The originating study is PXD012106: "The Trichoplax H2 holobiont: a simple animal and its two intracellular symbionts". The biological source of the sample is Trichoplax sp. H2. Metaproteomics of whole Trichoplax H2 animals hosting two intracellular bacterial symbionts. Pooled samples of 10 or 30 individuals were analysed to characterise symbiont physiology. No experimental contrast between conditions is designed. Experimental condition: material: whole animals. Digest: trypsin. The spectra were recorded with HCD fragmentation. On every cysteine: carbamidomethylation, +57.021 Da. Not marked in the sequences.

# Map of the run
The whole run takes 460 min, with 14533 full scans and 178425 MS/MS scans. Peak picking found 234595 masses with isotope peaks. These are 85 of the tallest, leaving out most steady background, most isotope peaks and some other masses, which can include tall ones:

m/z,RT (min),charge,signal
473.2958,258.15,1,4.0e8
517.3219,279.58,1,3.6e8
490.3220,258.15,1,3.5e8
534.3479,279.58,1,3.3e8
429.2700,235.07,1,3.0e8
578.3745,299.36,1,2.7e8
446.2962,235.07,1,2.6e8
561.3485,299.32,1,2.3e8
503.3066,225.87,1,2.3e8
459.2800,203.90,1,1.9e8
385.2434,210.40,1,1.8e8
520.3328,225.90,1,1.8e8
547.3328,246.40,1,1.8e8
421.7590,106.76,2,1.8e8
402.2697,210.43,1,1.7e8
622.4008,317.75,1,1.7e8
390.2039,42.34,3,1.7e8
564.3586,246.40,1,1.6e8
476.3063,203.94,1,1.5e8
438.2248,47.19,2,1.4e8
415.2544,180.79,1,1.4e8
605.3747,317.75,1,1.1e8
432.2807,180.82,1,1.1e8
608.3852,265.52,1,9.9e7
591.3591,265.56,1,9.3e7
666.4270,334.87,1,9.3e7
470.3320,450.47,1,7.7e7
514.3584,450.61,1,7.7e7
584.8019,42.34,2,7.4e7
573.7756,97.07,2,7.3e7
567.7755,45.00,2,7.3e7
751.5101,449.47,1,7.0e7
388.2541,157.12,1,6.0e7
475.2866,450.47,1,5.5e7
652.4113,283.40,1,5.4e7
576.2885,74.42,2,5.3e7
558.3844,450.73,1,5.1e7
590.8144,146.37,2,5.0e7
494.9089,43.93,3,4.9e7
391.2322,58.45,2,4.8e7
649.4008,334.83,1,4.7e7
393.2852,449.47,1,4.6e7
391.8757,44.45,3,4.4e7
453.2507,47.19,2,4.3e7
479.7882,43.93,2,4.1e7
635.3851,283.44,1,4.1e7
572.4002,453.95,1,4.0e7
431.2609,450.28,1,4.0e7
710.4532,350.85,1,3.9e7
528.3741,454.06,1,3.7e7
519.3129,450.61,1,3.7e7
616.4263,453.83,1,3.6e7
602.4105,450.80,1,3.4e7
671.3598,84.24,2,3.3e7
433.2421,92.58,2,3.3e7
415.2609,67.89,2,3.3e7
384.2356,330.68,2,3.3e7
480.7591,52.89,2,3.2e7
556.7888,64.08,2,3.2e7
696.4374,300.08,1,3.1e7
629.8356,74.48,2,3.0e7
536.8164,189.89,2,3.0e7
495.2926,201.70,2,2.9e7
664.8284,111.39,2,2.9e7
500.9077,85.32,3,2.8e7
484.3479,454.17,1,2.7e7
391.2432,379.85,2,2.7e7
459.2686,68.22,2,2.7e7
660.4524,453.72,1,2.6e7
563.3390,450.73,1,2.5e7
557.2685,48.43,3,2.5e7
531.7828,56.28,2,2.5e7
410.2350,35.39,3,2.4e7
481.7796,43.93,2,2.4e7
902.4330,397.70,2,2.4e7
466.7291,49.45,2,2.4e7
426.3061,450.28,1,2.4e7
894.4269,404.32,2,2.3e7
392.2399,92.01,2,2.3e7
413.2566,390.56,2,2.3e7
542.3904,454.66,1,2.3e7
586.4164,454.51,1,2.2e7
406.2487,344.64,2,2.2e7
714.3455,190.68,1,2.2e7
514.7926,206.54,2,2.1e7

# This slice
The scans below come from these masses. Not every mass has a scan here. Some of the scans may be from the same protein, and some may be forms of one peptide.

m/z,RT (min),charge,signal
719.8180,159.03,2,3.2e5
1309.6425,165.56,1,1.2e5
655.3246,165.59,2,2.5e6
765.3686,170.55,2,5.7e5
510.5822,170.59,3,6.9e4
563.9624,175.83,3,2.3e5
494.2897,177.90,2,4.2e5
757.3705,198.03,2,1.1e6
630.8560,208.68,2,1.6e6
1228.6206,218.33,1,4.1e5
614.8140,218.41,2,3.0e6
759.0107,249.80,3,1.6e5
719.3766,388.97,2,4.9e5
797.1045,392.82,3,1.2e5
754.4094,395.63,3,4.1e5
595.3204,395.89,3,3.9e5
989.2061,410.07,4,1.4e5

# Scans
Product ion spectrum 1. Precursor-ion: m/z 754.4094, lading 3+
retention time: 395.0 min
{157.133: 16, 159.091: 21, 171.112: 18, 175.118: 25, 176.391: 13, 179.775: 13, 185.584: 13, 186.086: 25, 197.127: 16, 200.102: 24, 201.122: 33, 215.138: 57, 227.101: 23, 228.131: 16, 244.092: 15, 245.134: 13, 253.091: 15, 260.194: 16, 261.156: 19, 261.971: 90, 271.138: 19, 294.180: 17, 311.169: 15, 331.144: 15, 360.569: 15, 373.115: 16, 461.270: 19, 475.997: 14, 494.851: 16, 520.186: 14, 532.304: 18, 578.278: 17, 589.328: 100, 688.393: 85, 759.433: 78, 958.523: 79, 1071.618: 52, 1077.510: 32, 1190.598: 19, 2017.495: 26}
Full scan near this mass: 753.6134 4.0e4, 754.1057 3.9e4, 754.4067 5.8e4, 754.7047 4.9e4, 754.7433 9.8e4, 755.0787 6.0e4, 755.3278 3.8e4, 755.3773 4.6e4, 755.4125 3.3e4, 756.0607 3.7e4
Assignment: VAFTGSTEVGQIIAQAVGASNLK
Probability: 0.90
From: Aldehyde dehydrogenase domain-containing protein (TRIADDRAFT_37388, B3RSM9, Trichoplax adhaerens)
Fragment assignments: 171.112 -> b2; 186.086 -> int(GQ); 200.102 -> int(AQ); 228.131 -> int(NL); 260.194 -> y2; 271.138 -> int(AQA); 461.270 -> y4; 532.304 -> y5; 589.328 -> y6; 688.393 -> y7; 759.433 -> y8; 958.523 -> y10; 1071.618 -> y11; 1077.510 -> b11; 1190.598 -> b12

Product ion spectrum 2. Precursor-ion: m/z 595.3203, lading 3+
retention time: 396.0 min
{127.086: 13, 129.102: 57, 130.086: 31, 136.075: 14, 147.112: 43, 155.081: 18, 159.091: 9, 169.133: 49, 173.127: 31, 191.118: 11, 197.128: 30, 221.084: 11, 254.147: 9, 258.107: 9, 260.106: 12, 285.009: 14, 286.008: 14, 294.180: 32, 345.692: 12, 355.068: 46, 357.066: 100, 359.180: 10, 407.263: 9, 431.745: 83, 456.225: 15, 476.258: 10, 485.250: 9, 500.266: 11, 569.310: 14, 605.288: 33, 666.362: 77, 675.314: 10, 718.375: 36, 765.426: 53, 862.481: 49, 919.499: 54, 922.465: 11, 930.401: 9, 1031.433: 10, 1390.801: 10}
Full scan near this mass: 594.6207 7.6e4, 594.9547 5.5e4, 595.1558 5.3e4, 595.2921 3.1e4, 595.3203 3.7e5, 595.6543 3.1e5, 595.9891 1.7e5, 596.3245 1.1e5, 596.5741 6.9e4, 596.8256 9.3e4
Assignment: FAKEEIFGPVMQIFK
Probability: 0.99
From: Aldehyde dehydrogenase domain-containing protein (TRIADDRAFT_37388, B3RSM9, Trichoplax adhaerens)
Fragment assignments: 127.086 -> int(GP-CO); 129.102 -> y1-H2O; 130.086 -> y1-NH3; 147.112 -> y1; 155.081 -> int(GP); 169.133 -> int(PV-CO); 191.118 -> a2; 197.128 -> int(PV); 254.147 -> int(GPV); 260.106 -> int(MQ); 294.180 -> y2; 407.263 -> y3; 431.745 -> y7++; 456.225 -> int(PVMQ); 500.266 -> int(KEEI); 569.310 -> int(PVMQI); 605.288 -> b5; 666.362 -> y5; 718.375 -> b6; 765.426 -> y6; 862.481 -> y7; 919.499 -> y8; 922.465 -> b8

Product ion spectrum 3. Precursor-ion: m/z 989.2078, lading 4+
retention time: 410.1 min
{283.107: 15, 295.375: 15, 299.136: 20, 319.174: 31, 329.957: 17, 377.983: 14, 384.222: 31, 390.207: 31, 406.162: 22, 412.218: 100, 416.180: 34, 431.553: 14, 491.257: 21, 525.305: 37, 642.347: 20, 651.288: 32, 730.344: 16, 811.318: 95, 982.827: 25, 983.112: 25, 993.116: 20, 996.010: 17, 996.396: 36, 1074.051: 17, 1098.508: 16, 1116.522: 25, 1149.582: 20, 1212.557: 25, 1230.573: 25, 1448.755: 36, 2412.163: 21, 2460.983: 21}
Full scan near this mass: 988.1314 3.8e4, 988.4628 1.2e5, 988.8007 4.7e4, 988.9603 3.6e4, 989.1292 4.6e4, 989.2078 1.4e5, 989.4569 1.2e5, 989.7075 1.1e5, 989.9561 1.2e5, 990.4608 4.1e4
Assignment: SPNIIFDDVDVDEALQWAHLGVFFNNGQCCTAGSR selected as M+1
Probability: 0.55
Next best: SPNIIFDDVDVDEALQWAHLGVFFNN(+0.98)GQCCTAGSR, probability 0.30
Deamidation and a 13C precursor both add about 1 Da.
From: Aldehyde dehydrogenase domain-containing protein (TRIADDRAFT_37388, B3RSM9, Trichoplax adhaerens)
Fragment assignments (first sequence): 299.136 -> b3; 319.174 -> y3; 384.222 -> a4; 390.207 -> y4; 406.162 -> y7++; 412.218 -> b4; 491.257 -> y5; 525.305 -> b5; 651.288 -> y6; 811.318 -> y7; 996.396 -> y9; 1098.508 -> b10-H2O; 1116.522 -> b10

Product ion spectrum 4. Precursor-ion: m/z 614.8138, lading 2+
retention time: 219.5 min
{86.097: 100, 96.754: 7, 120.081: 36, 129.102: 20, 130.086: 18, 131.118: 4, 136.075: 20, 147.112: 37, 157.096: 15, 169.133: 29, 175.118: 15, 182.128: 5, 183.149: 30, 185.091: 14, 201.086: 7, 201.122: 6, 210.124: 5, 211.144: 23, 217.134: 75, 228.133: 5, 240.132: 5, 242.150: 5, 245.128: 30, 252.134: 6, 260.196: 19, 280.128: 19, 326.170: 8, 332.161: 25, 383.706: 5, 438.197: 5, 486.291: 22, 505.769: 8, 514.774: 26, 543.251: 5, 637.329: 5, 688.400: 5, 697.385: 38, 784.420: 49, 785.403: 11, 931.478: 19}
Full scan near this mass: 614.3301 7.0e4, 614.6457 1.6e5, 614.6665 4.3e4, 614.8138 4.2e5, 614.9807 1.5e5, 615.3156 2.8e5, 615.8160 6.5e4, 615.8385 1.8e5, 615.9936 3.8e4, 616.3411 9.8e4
Assignment: (+42.01)-ASPFSPNPEIK
Probability: 0.99
From: Aldehyde dehydrogenase domain-containing protein (TRIADDRAFT_37388, B3RSM9, Trichoplax adhaerens)
Fragment assignments: 86.097 -> Imm-L/I; 120.081 -> Imm-F; 129.102 -> y1-H2O; 130.086 -> y1-NH3; 147.112 -> y1; 157.096 -> int(SP-CO); 185.091 -> int(SP); 201.086 -> b2; 217.134 -> int(PF-CO); 245.128 -> int(PF); 260.196 -> y2; 280.128 -> b3-H2O; 332.161 -> int(SPF); 383.706 -> y7-H2O++; 438.197 -> int(PNPE); 486.291 -> y4; 505.769 -> y9-H2O++; 514.774 -> y9++; 543.251 -> int(PFSPN); 697.385 -> y6; 784.420 -> y7; 931.478 -> y8

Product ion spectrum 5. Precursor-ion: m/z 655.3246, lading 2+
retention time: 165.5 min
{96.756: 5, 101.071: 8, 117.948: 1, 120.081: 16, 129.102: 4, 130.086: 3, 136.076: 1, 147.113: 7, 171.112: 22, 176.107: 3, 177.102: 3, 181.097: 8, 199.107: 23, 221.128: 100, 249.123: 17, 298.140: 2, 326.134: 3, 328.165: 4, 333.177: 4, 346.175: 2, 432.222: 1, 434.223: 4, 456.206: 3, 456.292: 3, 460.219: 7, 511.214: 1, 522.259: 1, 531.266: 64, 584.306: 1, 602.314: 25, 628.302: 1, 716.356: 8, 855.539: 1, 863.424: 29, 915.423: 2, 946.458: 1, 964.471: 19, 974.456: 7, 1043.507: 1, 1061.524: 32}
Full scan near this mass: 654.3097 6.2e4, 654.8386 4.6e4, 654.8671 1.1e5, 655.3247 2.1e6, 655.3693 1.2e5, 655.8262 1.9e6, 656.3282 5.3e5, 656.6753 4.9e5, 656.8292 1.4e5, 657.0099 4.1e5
Assignment: TFPTFNPATGEK
Probability: 0.99
From: Aldehyde dehydrogenase domain-containing protein (TRIADDRAFT_37388, B3RSM9, Trichoplax adhaerens)
Fragment assignments: 120.081 -> Imm-F; 129.102 -> y1-H2O; 130.086 -> y1-NH3; 147.113 -> y1; 171.112 -> int(PT-CO); 181.097 -> int(PT-H2O); 199.107 -> int(PT); 221.128 -> a2; 249.123 -> b2; 328.165 -> b3-H2O; 333.177 -> y3; 346.175 -> b3; 434.223 -> y4; 456.206 -> int(PATGE); 460.219 -> int(PTFN); 522.259 -> y10-H2O++; 531.266 -> y10++; 584.306 -> y6-H2O; 602.314 -> y6; 716.356 -> y7; 863.424 -> y8; 946.458 -> y9-H2O; 964.471 -> y9; 1043.507 -> y10-H2O; 1061.524 -> y10

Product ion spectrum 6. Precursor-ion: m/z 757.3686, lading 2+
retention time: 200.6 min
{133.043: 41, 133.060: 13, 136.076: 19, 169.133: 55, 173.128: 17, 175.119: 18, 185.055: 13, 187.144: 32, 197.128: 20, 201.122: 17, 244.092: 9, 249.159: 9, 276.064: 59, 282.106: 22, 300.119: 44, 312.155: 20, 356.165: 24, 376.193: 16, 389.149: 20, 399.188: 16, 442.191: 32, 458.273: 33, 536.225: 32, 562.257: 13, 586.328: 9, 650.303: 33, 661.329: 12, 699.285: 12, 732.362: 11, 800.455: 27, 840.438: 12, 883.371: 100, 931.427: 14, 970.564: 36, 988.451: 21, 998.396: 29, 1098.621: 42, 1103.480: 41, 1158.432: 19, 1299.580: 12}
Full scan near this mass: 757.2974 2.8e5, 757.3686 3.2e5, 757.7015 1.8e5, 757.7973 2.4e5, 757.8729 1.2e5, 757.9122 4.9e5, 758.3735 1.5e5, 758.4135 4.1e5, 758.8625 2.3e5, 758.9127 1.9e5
Assignment: TIPVDGPYMTYTR
Probability: 0.90
From: Aldehyde dehydrogenase domain-containing protein (TRIADDRAFT_37388, B3RSM9, Trichoplax adhaerens)
Fragment assignments: 136.076 -> Imm-Y; 175.119 -> y1; 187.144 -> a2; 197.128 -> b2-H2O; 312.155 -> int(PVD); 650.303 -> y11++; 931.427 -> y7; 988.451 -> y8; 1103.480 -> y9; 1299.580 -> y11
Likely interfering peptide: DTTVQGLTLQPSVR (2+, m/z 757.91): 458.273 -> y4; 586.328 -> y5; 800.455 -> y7; 970.564 -> y9; 1098.621 -> y10

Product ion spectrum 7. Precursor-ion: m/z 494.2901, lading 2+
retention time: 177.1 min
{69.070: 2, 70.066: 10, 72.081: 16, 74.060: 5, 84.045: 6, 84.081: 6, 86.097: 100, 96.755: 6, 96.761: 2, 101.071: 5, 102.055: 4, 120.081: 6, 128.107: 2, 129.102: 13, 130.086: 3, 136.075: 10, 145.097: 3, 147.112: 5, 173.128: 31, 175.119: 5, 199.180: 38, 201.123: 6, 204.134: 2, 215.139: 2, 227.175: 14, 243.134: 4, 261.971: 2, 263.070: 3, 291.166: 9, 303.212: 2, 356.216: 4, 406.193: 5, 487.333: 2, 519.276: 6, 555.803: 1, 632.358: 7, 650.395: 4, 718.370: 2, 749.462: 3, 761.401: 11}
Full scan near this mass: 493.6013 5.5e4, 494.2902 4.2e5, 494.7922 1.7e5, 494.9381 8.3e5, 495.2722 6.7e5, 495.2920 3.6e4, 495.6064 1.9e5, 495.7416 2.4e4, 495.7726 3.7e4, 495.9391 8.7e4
Assignment: ILELIDSGK
Probability: 0.99
From: Aldehyde dehydrogenase domain-containing protein (TRIADDRAFT_37388, B3RSM9, Trichoplax adhaerens)
Fragment assignments: 84.045 -> Imm-E-H2O; 84.081 -> Imm-K-NH3; 86.097 -> Imm-L/I; 102.055 -> Imm-E; 129.102 -> y1-H2O; 130.086 -> y1-NH3; 147.112 -> y1; 199.180 -> a2; 204.134 -> y2; 215.139 -> int(LE-CO); 227.175 -> b2; 243.134 -> int(LE); 291.166 -> y3; 356.216 -> b3; 406.193 -> y4; 519.276 -> y5; 632.358 -> y6; 761.401 -> y7

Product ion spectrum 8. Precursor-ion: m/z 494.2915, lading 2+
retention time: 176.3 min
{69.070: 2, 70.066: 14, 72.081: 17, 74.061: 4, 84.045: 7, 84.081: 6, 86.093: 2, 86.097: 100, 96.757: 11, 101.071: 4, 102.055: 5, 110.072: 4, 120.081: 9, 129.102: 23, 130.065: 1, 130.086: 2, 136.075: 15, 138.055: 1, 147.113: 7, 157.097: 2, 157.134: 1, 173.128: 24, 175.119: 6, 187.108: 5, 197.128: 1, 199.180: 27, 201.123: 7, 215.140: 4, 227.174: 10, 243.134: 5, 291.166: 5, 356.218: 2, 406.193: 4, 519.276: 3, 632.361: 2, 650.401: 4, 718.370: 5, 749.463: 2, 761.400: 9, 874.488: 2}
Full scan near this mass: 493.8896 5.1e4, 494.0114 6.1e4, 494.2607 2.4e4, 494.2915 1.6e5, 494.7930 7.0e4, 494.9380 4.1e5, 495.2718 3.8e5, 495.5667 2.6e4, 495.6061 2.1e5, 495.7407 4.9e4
The same precursor as scan 7. Recurring here: that scan's b2, b3, y1, y3, y4, y5, y6 and y7.
Assignment: ILELIDSGK
Probability: 0.99
From: Aldehyde dehydrogenase domain-containing protein (TRIADDRAFT_37388, B3RSM9, Trichoplax adhaerens)
Fragment assignments: 84.045 -> Imm-E-H2O; 84.081 -> Imm-K-NH3; 86.097 -> Imm-L/I; 102.055 -> Imm-E; 129.102 -> y1-H2O; 130.086 -> y1-NH3; 147.113 -> y1; 187.108 -> y2-NH3; 199.180 -> a2; 215.140 -> int(LE-CO); 227.174 -> b2; 243.134 -> int(LE); 291.166 -> y3; 356.218 -> b3; 406.193 -> y4; 519.276 -> y5; 632.361 -> y6; 761.400 -> y7; 874.488 -> y8

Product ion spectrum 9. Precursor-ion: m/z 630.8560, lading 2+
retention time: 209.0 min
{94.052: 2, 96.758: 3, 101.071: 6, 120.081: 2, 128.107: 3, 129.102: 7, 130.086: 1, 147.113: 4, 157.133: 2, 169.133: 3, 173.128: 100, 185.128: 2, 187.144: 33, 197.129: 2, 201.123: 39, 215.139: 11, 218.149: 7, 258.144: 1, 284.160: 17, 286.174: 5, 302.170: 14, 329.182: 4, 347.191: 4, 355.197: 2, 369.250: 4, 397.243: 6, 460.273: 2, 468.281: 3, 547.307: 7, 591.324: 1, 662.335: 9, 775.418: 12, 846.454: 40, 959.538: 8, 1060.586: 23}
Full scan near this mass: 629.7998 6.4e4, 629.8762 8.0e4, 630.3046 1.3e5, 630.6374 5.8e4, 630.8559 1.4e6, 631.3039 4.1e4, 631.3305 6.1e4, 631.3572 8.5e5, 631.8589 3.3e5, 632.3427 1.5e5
Assignment: TVTIALDSLEAK
Probability: 0.99
From: Aldehyde dehydrogenase domain-containing protein (TRIADDRAFT_37388, B3RSM9, Trichoplax adhaerens)
Fragment assignments: 129.102 -> y1-H2O; 130.086 -> y1-NH3; 147.113 -> y1; 157.133 -> int(IA-CO); 173.128 -> a2; 185.128 -> int(IA); 187.144 -> int(TI-CO); 197.129 -> int(TI-H2O); 201.123 -> b2; 215.139 -> int(TI); 218.149 -> y2; 284.160 -> b3-H2O; 286.174 -> int(TIA); 302.170 -> b3; 329.182 -> y3-H2O; 347.191 -> y3; 397.243 -> b4-H2O; 460.273 -> y4; 468.281 -> b5-H2O; 547.307 -> y5; 662.335 -> y6; 775.418 -> y7; 846.454 -> y8; 959.538 -> y9; 1060.586 -> y10

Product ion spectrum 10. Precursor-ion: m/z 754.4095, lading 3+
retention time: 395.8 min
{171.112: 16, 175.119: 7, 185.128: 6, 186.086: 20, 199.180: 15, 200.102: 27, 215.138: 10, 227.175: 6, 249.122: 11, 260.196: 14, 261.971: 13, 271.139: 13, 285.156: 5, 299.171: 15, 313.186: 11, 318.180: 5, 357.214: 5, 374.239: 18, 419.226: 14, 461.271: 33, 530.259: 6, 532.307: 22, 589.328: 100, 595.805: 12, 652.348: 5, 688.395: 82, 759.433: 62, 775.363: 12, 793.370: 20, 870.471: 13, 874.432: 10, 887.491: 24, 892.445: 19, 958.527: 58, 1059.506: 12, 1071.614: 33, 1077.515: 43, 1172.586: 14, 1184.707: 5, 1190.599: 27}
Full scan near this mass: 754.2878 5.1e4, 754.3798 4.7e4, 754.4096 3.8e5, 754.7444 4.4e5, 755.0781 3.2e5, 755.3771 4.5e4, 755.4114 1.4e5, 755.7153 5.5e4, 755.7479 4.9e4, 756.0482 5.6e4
The same precursor as scan 1. The peaks in common include scan 1's y2, y4, y5, y6, y7, y8, y10 and y11.
Assignment: VAFTGSTEVGQIIAQAVGASNLK
Probability: 0.99
From: Aldehyde dehydrogenase domain-containing protein (TRIADDRAFT_37388, B3RSM9, Trichoplax adhaerens)
Fragment assignments: 171.112 -> b2; 185.128 -> int(IA); 186.086 -> int(GQ); 199.180 -> int(II-CO); 200.102 -> int(AQ); 227.175 -> int(II); 249.122 -> int(FT); 260.196 -> y2; 271.139 -> int(AQA); 285.156 -> int(VGQ); 299.171 -> int(GQI); 313.186 -> int(IAQ); 318.180 -> b3; 357.214 -> y3-NH3; 374.239 -> y3; 419.226 -> b4; 461.271 -> y4; 532.307 -> y5; 589.328 -> y6; 688.395 -> y7; 759.433 -> y8; 775.363 -> b8-H2O; 793.370 -> b8; 870.471 -> y9-NH3; 874.432 -> b9-H2O; 887.491 -> y9; 892.445 -> b9; 958.527 -> y10; 1059.506 -> b11-H2O; 1071.614 -> y11; 1077.515 -> b11; 1172.586 -> b12-H2O; 1184.707 -> y12; 1190.599 -> b12

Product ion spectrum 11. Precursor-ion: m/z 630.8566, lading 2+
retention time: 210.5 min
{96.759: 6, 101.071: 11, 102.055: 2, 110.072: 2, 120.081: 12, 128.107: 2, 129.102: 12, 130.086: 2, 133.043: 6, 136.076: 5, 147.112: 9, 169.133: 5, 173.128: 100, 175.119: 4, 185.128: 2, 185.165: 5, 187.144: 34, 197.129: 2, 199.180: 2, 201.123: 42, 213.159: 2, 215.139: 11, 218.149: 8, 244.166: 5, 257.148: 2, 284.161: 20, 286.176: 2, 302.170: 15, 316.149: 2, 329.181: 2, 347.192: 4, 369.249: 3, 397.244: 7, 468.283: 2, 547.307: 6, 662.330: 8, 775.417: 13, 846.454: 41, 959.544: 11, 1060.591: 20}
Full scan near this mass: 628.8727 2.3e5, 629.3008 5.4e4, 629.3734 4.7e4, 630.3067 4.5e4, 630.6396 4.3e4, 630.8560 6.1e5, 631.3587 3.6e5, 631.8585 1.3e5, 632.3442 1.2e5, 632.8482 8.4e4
The same precursor as scan 9, but 2 min later. Shared peaks include that scan's y2, y3, y5, y6, y7, y8, y9 and y10.
Assignment: TVTIALDSLEAK
Probability: 0.99
From: Aldehyde dehydrogenase domain-containing protein (TRIADDRAFT_37388, B3RSM9, Trichoplax adhaerens)
Fragment assignments: 102.055 -> Imm-E; 129.102 -> y1-H2O; 130.086 -> y1-NH3; 147.112 -> y1; 173.128 -> a2; 185.128 -> int(IA); 187.144 -> int(TI-CO); 197.129 -> int(TI-H2O); 201.123 -> b2; 215.139 -> int(TI); 218.149 -> y2; 284.161 -> b3-H2O; 286.176 -> int(TIA); 302.170 -> b3; 316.149 -> int(LDS); 329.181 -> y3-H2O; 347.192 -> y3; 397.244 -> b4-H2O; 468.283 -> b5-H2O; 547.307 -> y5; 662.330 -> y6; 775.417 -> y7; 846.454 -> y8; 959.544 -> y9; 1060.591 -> y10

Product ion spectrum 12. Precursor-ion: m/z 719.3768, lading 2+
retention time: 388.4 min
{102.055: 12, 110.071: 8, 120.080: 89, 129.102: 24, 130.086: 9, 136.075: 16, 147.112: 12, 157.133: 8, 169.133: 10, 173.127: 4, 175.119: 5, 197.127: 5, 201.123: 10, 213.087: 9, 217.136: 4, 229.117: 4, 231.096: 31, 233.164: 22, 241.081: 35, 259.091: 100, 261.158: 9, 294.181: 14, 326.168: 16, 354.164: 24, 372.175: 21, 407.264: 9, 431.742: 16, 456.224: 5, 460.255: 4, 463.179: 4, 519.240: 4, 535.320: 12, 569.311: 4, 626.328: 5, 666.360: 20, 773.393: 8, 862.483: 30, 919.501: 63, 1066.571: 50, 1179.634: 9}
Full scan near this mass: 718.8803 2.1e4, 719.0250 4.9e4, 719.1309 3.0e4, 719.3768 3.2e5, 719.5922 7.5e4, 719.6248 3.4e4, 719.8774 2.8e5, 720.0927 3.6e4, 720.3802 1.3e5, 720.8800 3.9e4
Relative to scan 2, the neutral mass is about 346.20 Da lighter. Recurring here: scan 2's y1, y2, y3, y5, y7, y7++ and y8. Shifted by that mass: scan 2's b5 to 259.091 (b2 here), b6 to 372.175 (b3 here).
Assignment: EEIFGPVMQIFK
Probability: 0.99
From: Aldehyde dehydrogenase domain-containing protein (TRIADDRAFT_37388, B3RSM9, Trichoplax adhaerens)
Fragment assignments: 102.055 -> a1; 120.080 -> Imm-F; 129.102 -> y1-H2O; 130.086 -> y1-NH3; 147.112 -> y1; 169.133 -> int(PV-CO); 197.127 -> int(PV); 231.096 -> a2; 233.164 -> int(IF-CO); 241.081 -> b2-H2O; 259.091 -> b2; 261.158 -> int(IF); 294.181 -> y2; 354.164 -> b3-H2O; 372.175 -> b3; 407.264 -> y3; 431.742 -> y7++; 456.224 -> int(PVMQ); 460.255 -> y8++; 519.240 -> b4; 535.320 -> y4; 569.311 -> int(PVMQI); 666.360 -> y5; 862.483 -> y7; 919.501 -> y8; 1066.571 -> y9

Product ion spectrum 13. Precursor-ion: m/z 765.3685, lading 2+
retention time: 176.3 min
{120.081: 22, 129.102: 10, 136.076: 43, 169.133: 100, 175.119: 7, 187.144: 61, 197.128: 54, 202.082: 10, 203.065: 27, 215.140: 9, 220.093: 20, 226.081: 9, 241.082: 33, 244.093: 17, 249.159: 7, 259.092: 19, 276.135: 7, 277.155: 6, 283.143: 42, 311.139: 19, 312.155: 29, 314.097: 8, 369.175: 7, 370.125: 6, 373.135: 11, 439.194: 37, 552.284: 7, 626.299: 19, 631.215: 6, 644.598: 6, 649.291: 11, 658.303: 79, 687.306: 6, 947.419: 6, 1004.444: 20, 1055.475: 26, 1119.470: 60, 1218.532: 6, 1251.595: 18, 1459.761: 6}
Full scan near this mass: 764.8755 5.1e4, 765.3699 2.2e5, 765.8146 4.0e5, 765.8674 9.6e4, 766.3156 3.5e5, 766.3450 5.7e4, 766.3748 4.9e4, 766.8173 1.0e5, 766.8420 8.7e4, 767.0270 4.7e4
Against scan 6, the neutral mass is about 16.00 Da heavier. Shared peaks include scan 6's y1. Shifted by that mass, divided by the ion's charge: scan 6's y7 to 947.419, y8 to 1004.444, y9 to 1119.470, y11++ to 658.303.
Assignment: TIPVDGPYM(+15.99)TYTR
Probability: 0.99
From: Aldehyde dehydrogenase domain-containing protein (TRIADDRAFT_37388, B3RSM9, Trichoplax adhaerens)
Fragment assignments: 136.076 -> Imm-Y; 175.119 -> y1; 187.144 -> a2; 197.128 -> b2-H2O; 215.140 -> b2; 312.155 -> int(PVD); 369.175 -> int(PVDG); 626.299 -> y11-CH4SO++; 649.291 -> y11-H2O++; 658.303 -> y11++; 687.306 -> y5; 947.419 -> y7; 1004.444 -> y8; 1055.475 -> y9-CH4SO; 1119.470 -> y9; 1218.532 -> y10; 1251.595 -> y11-CH4SO

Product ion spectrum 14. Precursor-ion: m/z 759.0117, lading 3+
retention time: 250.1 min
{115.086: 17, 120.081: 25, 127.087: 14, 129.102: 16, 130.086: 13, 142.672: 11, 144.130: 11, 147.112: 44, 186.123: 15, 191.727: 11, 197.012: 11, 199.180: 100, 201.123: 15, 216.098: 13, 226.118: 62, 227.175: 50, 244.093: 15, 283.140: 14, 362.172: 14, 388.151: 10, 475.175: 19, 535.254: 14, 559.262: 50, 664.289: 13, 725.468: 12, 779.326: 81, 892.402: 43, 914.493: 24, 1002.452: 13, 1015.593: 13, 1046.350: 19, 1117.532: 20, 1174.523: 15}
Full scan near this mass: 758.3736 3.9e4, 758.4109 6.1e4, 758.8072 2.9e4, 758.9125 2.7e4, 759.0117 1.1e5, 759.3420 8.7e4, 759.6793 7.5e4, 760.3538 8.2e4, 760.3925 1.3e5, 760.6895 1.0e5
Assignment: VGNPFDDIDQGPQIDEEQMK
Probability: 0.90
From: Aldehyde dehydrogenase domain-containing protein (TRIADDRAFT_37388, B3RSM9, Trichoplax adhaerens)
Fragment assignments: 120.081 -> Imm-F; 129.102 -> a2; 130.086 -> y1-NH3; 147.112 -> y1; 216.098 -> int(DQ-CO); 226.118 -> int(PQ); 244.093 -> int(DQ); 283.140 -> int(QGP); 535.254 -> y4; 559.262 -> y9++; 664.289 -> y5; 779.326 -> y6; 892.402 -> y7; 1002.452 -> y8-H2O; 1117.532 -> y9; 1174.523 -> y10

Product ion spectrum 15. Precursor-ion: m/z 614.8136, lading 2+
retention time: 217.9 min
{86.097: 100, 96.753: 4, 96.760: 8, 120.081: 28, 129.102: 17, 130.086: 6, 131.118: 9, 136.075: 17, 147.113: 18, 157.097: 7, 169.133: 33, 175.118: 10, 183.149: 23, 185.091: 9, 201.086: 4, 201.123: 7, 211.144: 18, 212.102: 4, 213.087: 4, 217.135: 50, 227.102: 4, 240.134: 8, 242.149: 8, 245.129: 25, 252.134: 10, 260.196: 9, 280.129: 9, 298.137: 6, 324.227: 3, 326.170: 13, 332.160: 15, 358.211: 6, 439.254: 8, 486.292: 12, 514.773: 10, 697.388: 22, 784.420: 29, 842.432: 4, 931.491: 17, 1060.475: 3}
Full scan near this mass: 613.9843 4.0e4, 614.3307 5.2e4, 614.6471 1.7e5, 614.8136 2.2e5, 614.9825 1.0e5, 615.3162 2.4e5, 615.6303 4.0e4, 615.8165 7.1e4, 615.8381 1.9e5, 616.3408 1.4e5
Same precursor as scan 4, but 2 min earlier. Recurring here: that scan's b2, y1, y2, y4, y6, y7, y8 and y9++.
Assignment: (+42.01)-ASPFSPNPEIK
Probability: 0.99
From: Aldehyde dehydrogenase domain-containing protein (TRIADDRAFT_37388, B3RSM9, Trichoplax adhaerens)
Fragment assignments: 86.097 -> Imm-L/I; 120.081 -> Imm-F; 129.102 -> y1-H2O; 130.086 -> y1-NH3; 147.113 -> y1; 157.097 -> int(SP-CO); 185.091 -> int(SP); 201.086 -> b2; 212.102 -> int(PN); 217.135 -> int(PF-CO); 227.102 -> int(PE); 245.129 -> int(PF); 260.196 -> y2; 280.129 -> b3-H2O; 298.137 -> b3; 332.160 -> int(SPF); 486.292 -> y4; 514.773 -> y9++; 697.388 -> y6; 784.420 -> y7; 931.491 -> y8

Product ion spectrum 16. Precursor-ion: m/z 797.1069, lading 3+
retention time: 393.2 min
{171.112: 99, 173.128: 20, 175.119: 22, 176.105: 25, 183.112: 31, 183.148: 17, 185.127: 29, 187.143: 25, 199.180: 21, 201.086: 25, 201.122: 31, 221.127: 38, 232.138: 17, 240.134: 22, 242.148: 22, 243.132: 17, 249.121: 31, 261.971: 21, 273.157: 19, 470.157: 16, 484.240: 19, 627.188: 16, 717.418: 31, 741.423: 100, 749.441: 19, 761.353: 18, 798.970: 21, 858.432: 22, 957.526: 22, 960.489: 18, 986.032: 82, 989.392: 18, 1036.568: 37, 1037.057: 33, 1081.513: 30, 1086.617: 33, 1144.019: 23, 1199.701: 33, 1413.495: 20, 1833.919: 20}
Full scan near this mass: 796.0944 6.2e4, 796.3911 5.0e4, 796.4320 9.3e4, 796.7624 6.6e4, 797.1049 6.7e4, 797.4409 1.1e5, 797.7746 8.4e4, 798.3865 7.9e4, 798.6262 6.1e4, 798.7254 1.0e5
Against scan 10, this peptide measures about 128.09 Da heavier. Recurring here: scan 10's b2. Shifted by that mass: that scan's y6 to 717.418 (y7 here), y10 to 1086.617 (y11 here), y11 to 1199.701 (y12 here).
Assignment: VAFTGSTEVGQIIAQAVGASNLKK
Probability: 0.90
From: Aldehyde dehydrogenase domain-containing protein (TRIADDRAFT_37388, B3RSM9, Trichoplax adhaerens)
Fragment assignments: 171.112 -> b2; 717.418 -> y7; 749.441 -> y15++; 798.970 -> y16++; 957.526 -> y19++; 986.032 -> y20++; 1036.568 -> y21++; 1086.617 -> y11; 1199.701 -> y12

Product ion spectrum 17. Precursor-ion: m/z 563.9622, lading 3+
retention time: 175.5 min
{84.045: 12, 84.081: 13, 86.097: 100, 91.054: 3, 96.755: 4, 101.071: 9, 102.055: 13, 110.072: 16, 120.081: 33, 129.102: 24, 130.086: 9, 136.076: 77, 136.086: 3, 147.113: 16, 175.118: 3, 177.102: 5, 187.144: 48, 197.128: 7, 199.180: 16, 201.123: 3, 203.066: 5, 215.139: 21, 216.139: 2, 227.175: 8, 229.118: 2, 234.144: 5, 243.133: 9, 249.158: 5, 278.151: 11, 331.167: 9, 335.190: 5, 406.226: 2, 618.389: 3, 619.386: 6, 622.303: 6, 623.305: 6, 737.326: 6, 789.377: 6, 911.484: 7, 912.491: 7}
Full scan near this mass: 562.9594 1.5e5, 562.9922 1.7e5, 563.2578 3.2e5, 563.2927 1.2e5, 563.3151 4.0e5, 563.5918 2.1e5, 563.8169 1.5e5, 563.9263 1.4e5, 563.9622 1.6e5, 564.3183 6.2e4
Assignment: ILELIDSGKAEGADMK
Probability: 0.60
From: Aldehyde dehydrogenase domain-containing protein (TRIADDRAFT_37388, B3RSM9, Trichoplax adhaerens), if the peptide is right
Fragment assignments: 84.045 -> Imm-E-H2O; 84.081 -> Imm-K-NH3; 86.097 -> Imm-L/I; 102.055 -> Imm-E; 129.102 -> y1-H2O; 130.086 -> y1-NH3; 147.113 -> y1; 199.180 -> a2; 227.175 -> b2; 278.151 -> y2
Likely interfering peptide: GFAHIDFYDSEATSK (3+, m/z 563.26): 234.144 -> y2; 335.190 -> y3; 406.226 -> y4; 622.303 -> y6; 737.326 -> y7

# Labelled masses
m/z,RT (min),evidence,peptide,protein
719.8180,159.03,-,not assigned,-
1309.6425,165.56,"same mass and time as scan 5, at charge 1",TFPTFNPATGEK,Aldehyde dehydrogenase domain-containing protein (B3RSM9)
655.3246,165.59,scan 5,TFPTFNPATGEK,Aldehyde dehydrogenase domain-containing protein (B3RSM9)
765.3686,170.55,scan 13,TIPVDGPYM(+15.99)TYTR,Aldehyde dehydrogenase domain-containing protein (B3RSM9)
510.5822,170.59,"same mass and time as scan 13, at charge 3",TIPVDGPYM(+15.99)TYTR,Aldehyde dehydrogenase domain-containing protein (B3RSM9)
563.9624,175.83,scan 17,ILELIDSGKAEGADMK (uncertain),"Aldehyde dehydrogenase domain-containing protein (B3RSM9), if the peptide is right"
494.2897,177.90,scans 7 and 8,ILELIDSGK,Aldehyde dehydrogenase domain-containing protein (B3RSM9)
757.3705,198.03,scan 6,TIPVDGPYMTYTR,Aldehyde dehydrogenase domain-containing protein (B3RSM9)
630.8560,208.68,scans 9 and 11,TVTIALDSLEAK,Aldehyde dehydrogenase domain-containing protein (B3RSM9)
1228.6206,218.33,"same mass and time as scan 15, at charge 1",(+42.01)-ASPFSPNPEIK,Aldehyde dehydrogenase domain-containing protein (B3RSM9)
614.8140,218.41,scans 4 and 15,(+42.01)-ASPFSPNPEIK,Aldehyde dehydrogenase domain-containing protein (B3RSM9)
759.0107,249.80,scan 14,VGNPFDDIDQGPQIDEEQMK,Aldehyde dehydrogenase domain-containing protein (B3RSM9)
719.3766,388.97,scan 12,EEIFGPVMQIFK,Aldehyde dehydrogenase domain-containing protein (B3RSM9)
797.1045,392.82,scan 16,VAFTGSTEVGQIIAQAVGASNLKK,Aldehyde dehydrogenase domain-containing protein (B3RSM9)
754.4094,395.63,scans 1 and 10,VAFTGSTEVGQIIAQAVGASNLK,Aldehyde dehydrogenase domain-containing protein (B3RSM9)
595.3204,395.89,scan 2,FAKEEIFGPVMQIFK,Aldehyde dehydrogenase domain-containing protein (B3RSM9)
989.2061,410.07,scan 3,SPNIIFDDVDVDEALQWAHLGVFFNNGQCCTAGSR selected as M+1 (uncertain),Aldehyde dehydrogenase domain-containing protein (B3RSM9)

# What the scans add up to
- Scans 1, 2, 3, 4, 5, 6, 7, 8, 9, 10, 11, 12, 13, 14, 15 and 16: 11 peptides of Aldehyde dehydrogenase domain-containing protein (TRIADDRAFT_37388, B3RSM9, Trichoplax adhaerens). These scans cover residues 2-12, 30-41, 137-149, 235-258, 267-301, 325-344, 346-354, 388-402 and 483-494 of its 494 residues. Scan 17 may belong here too.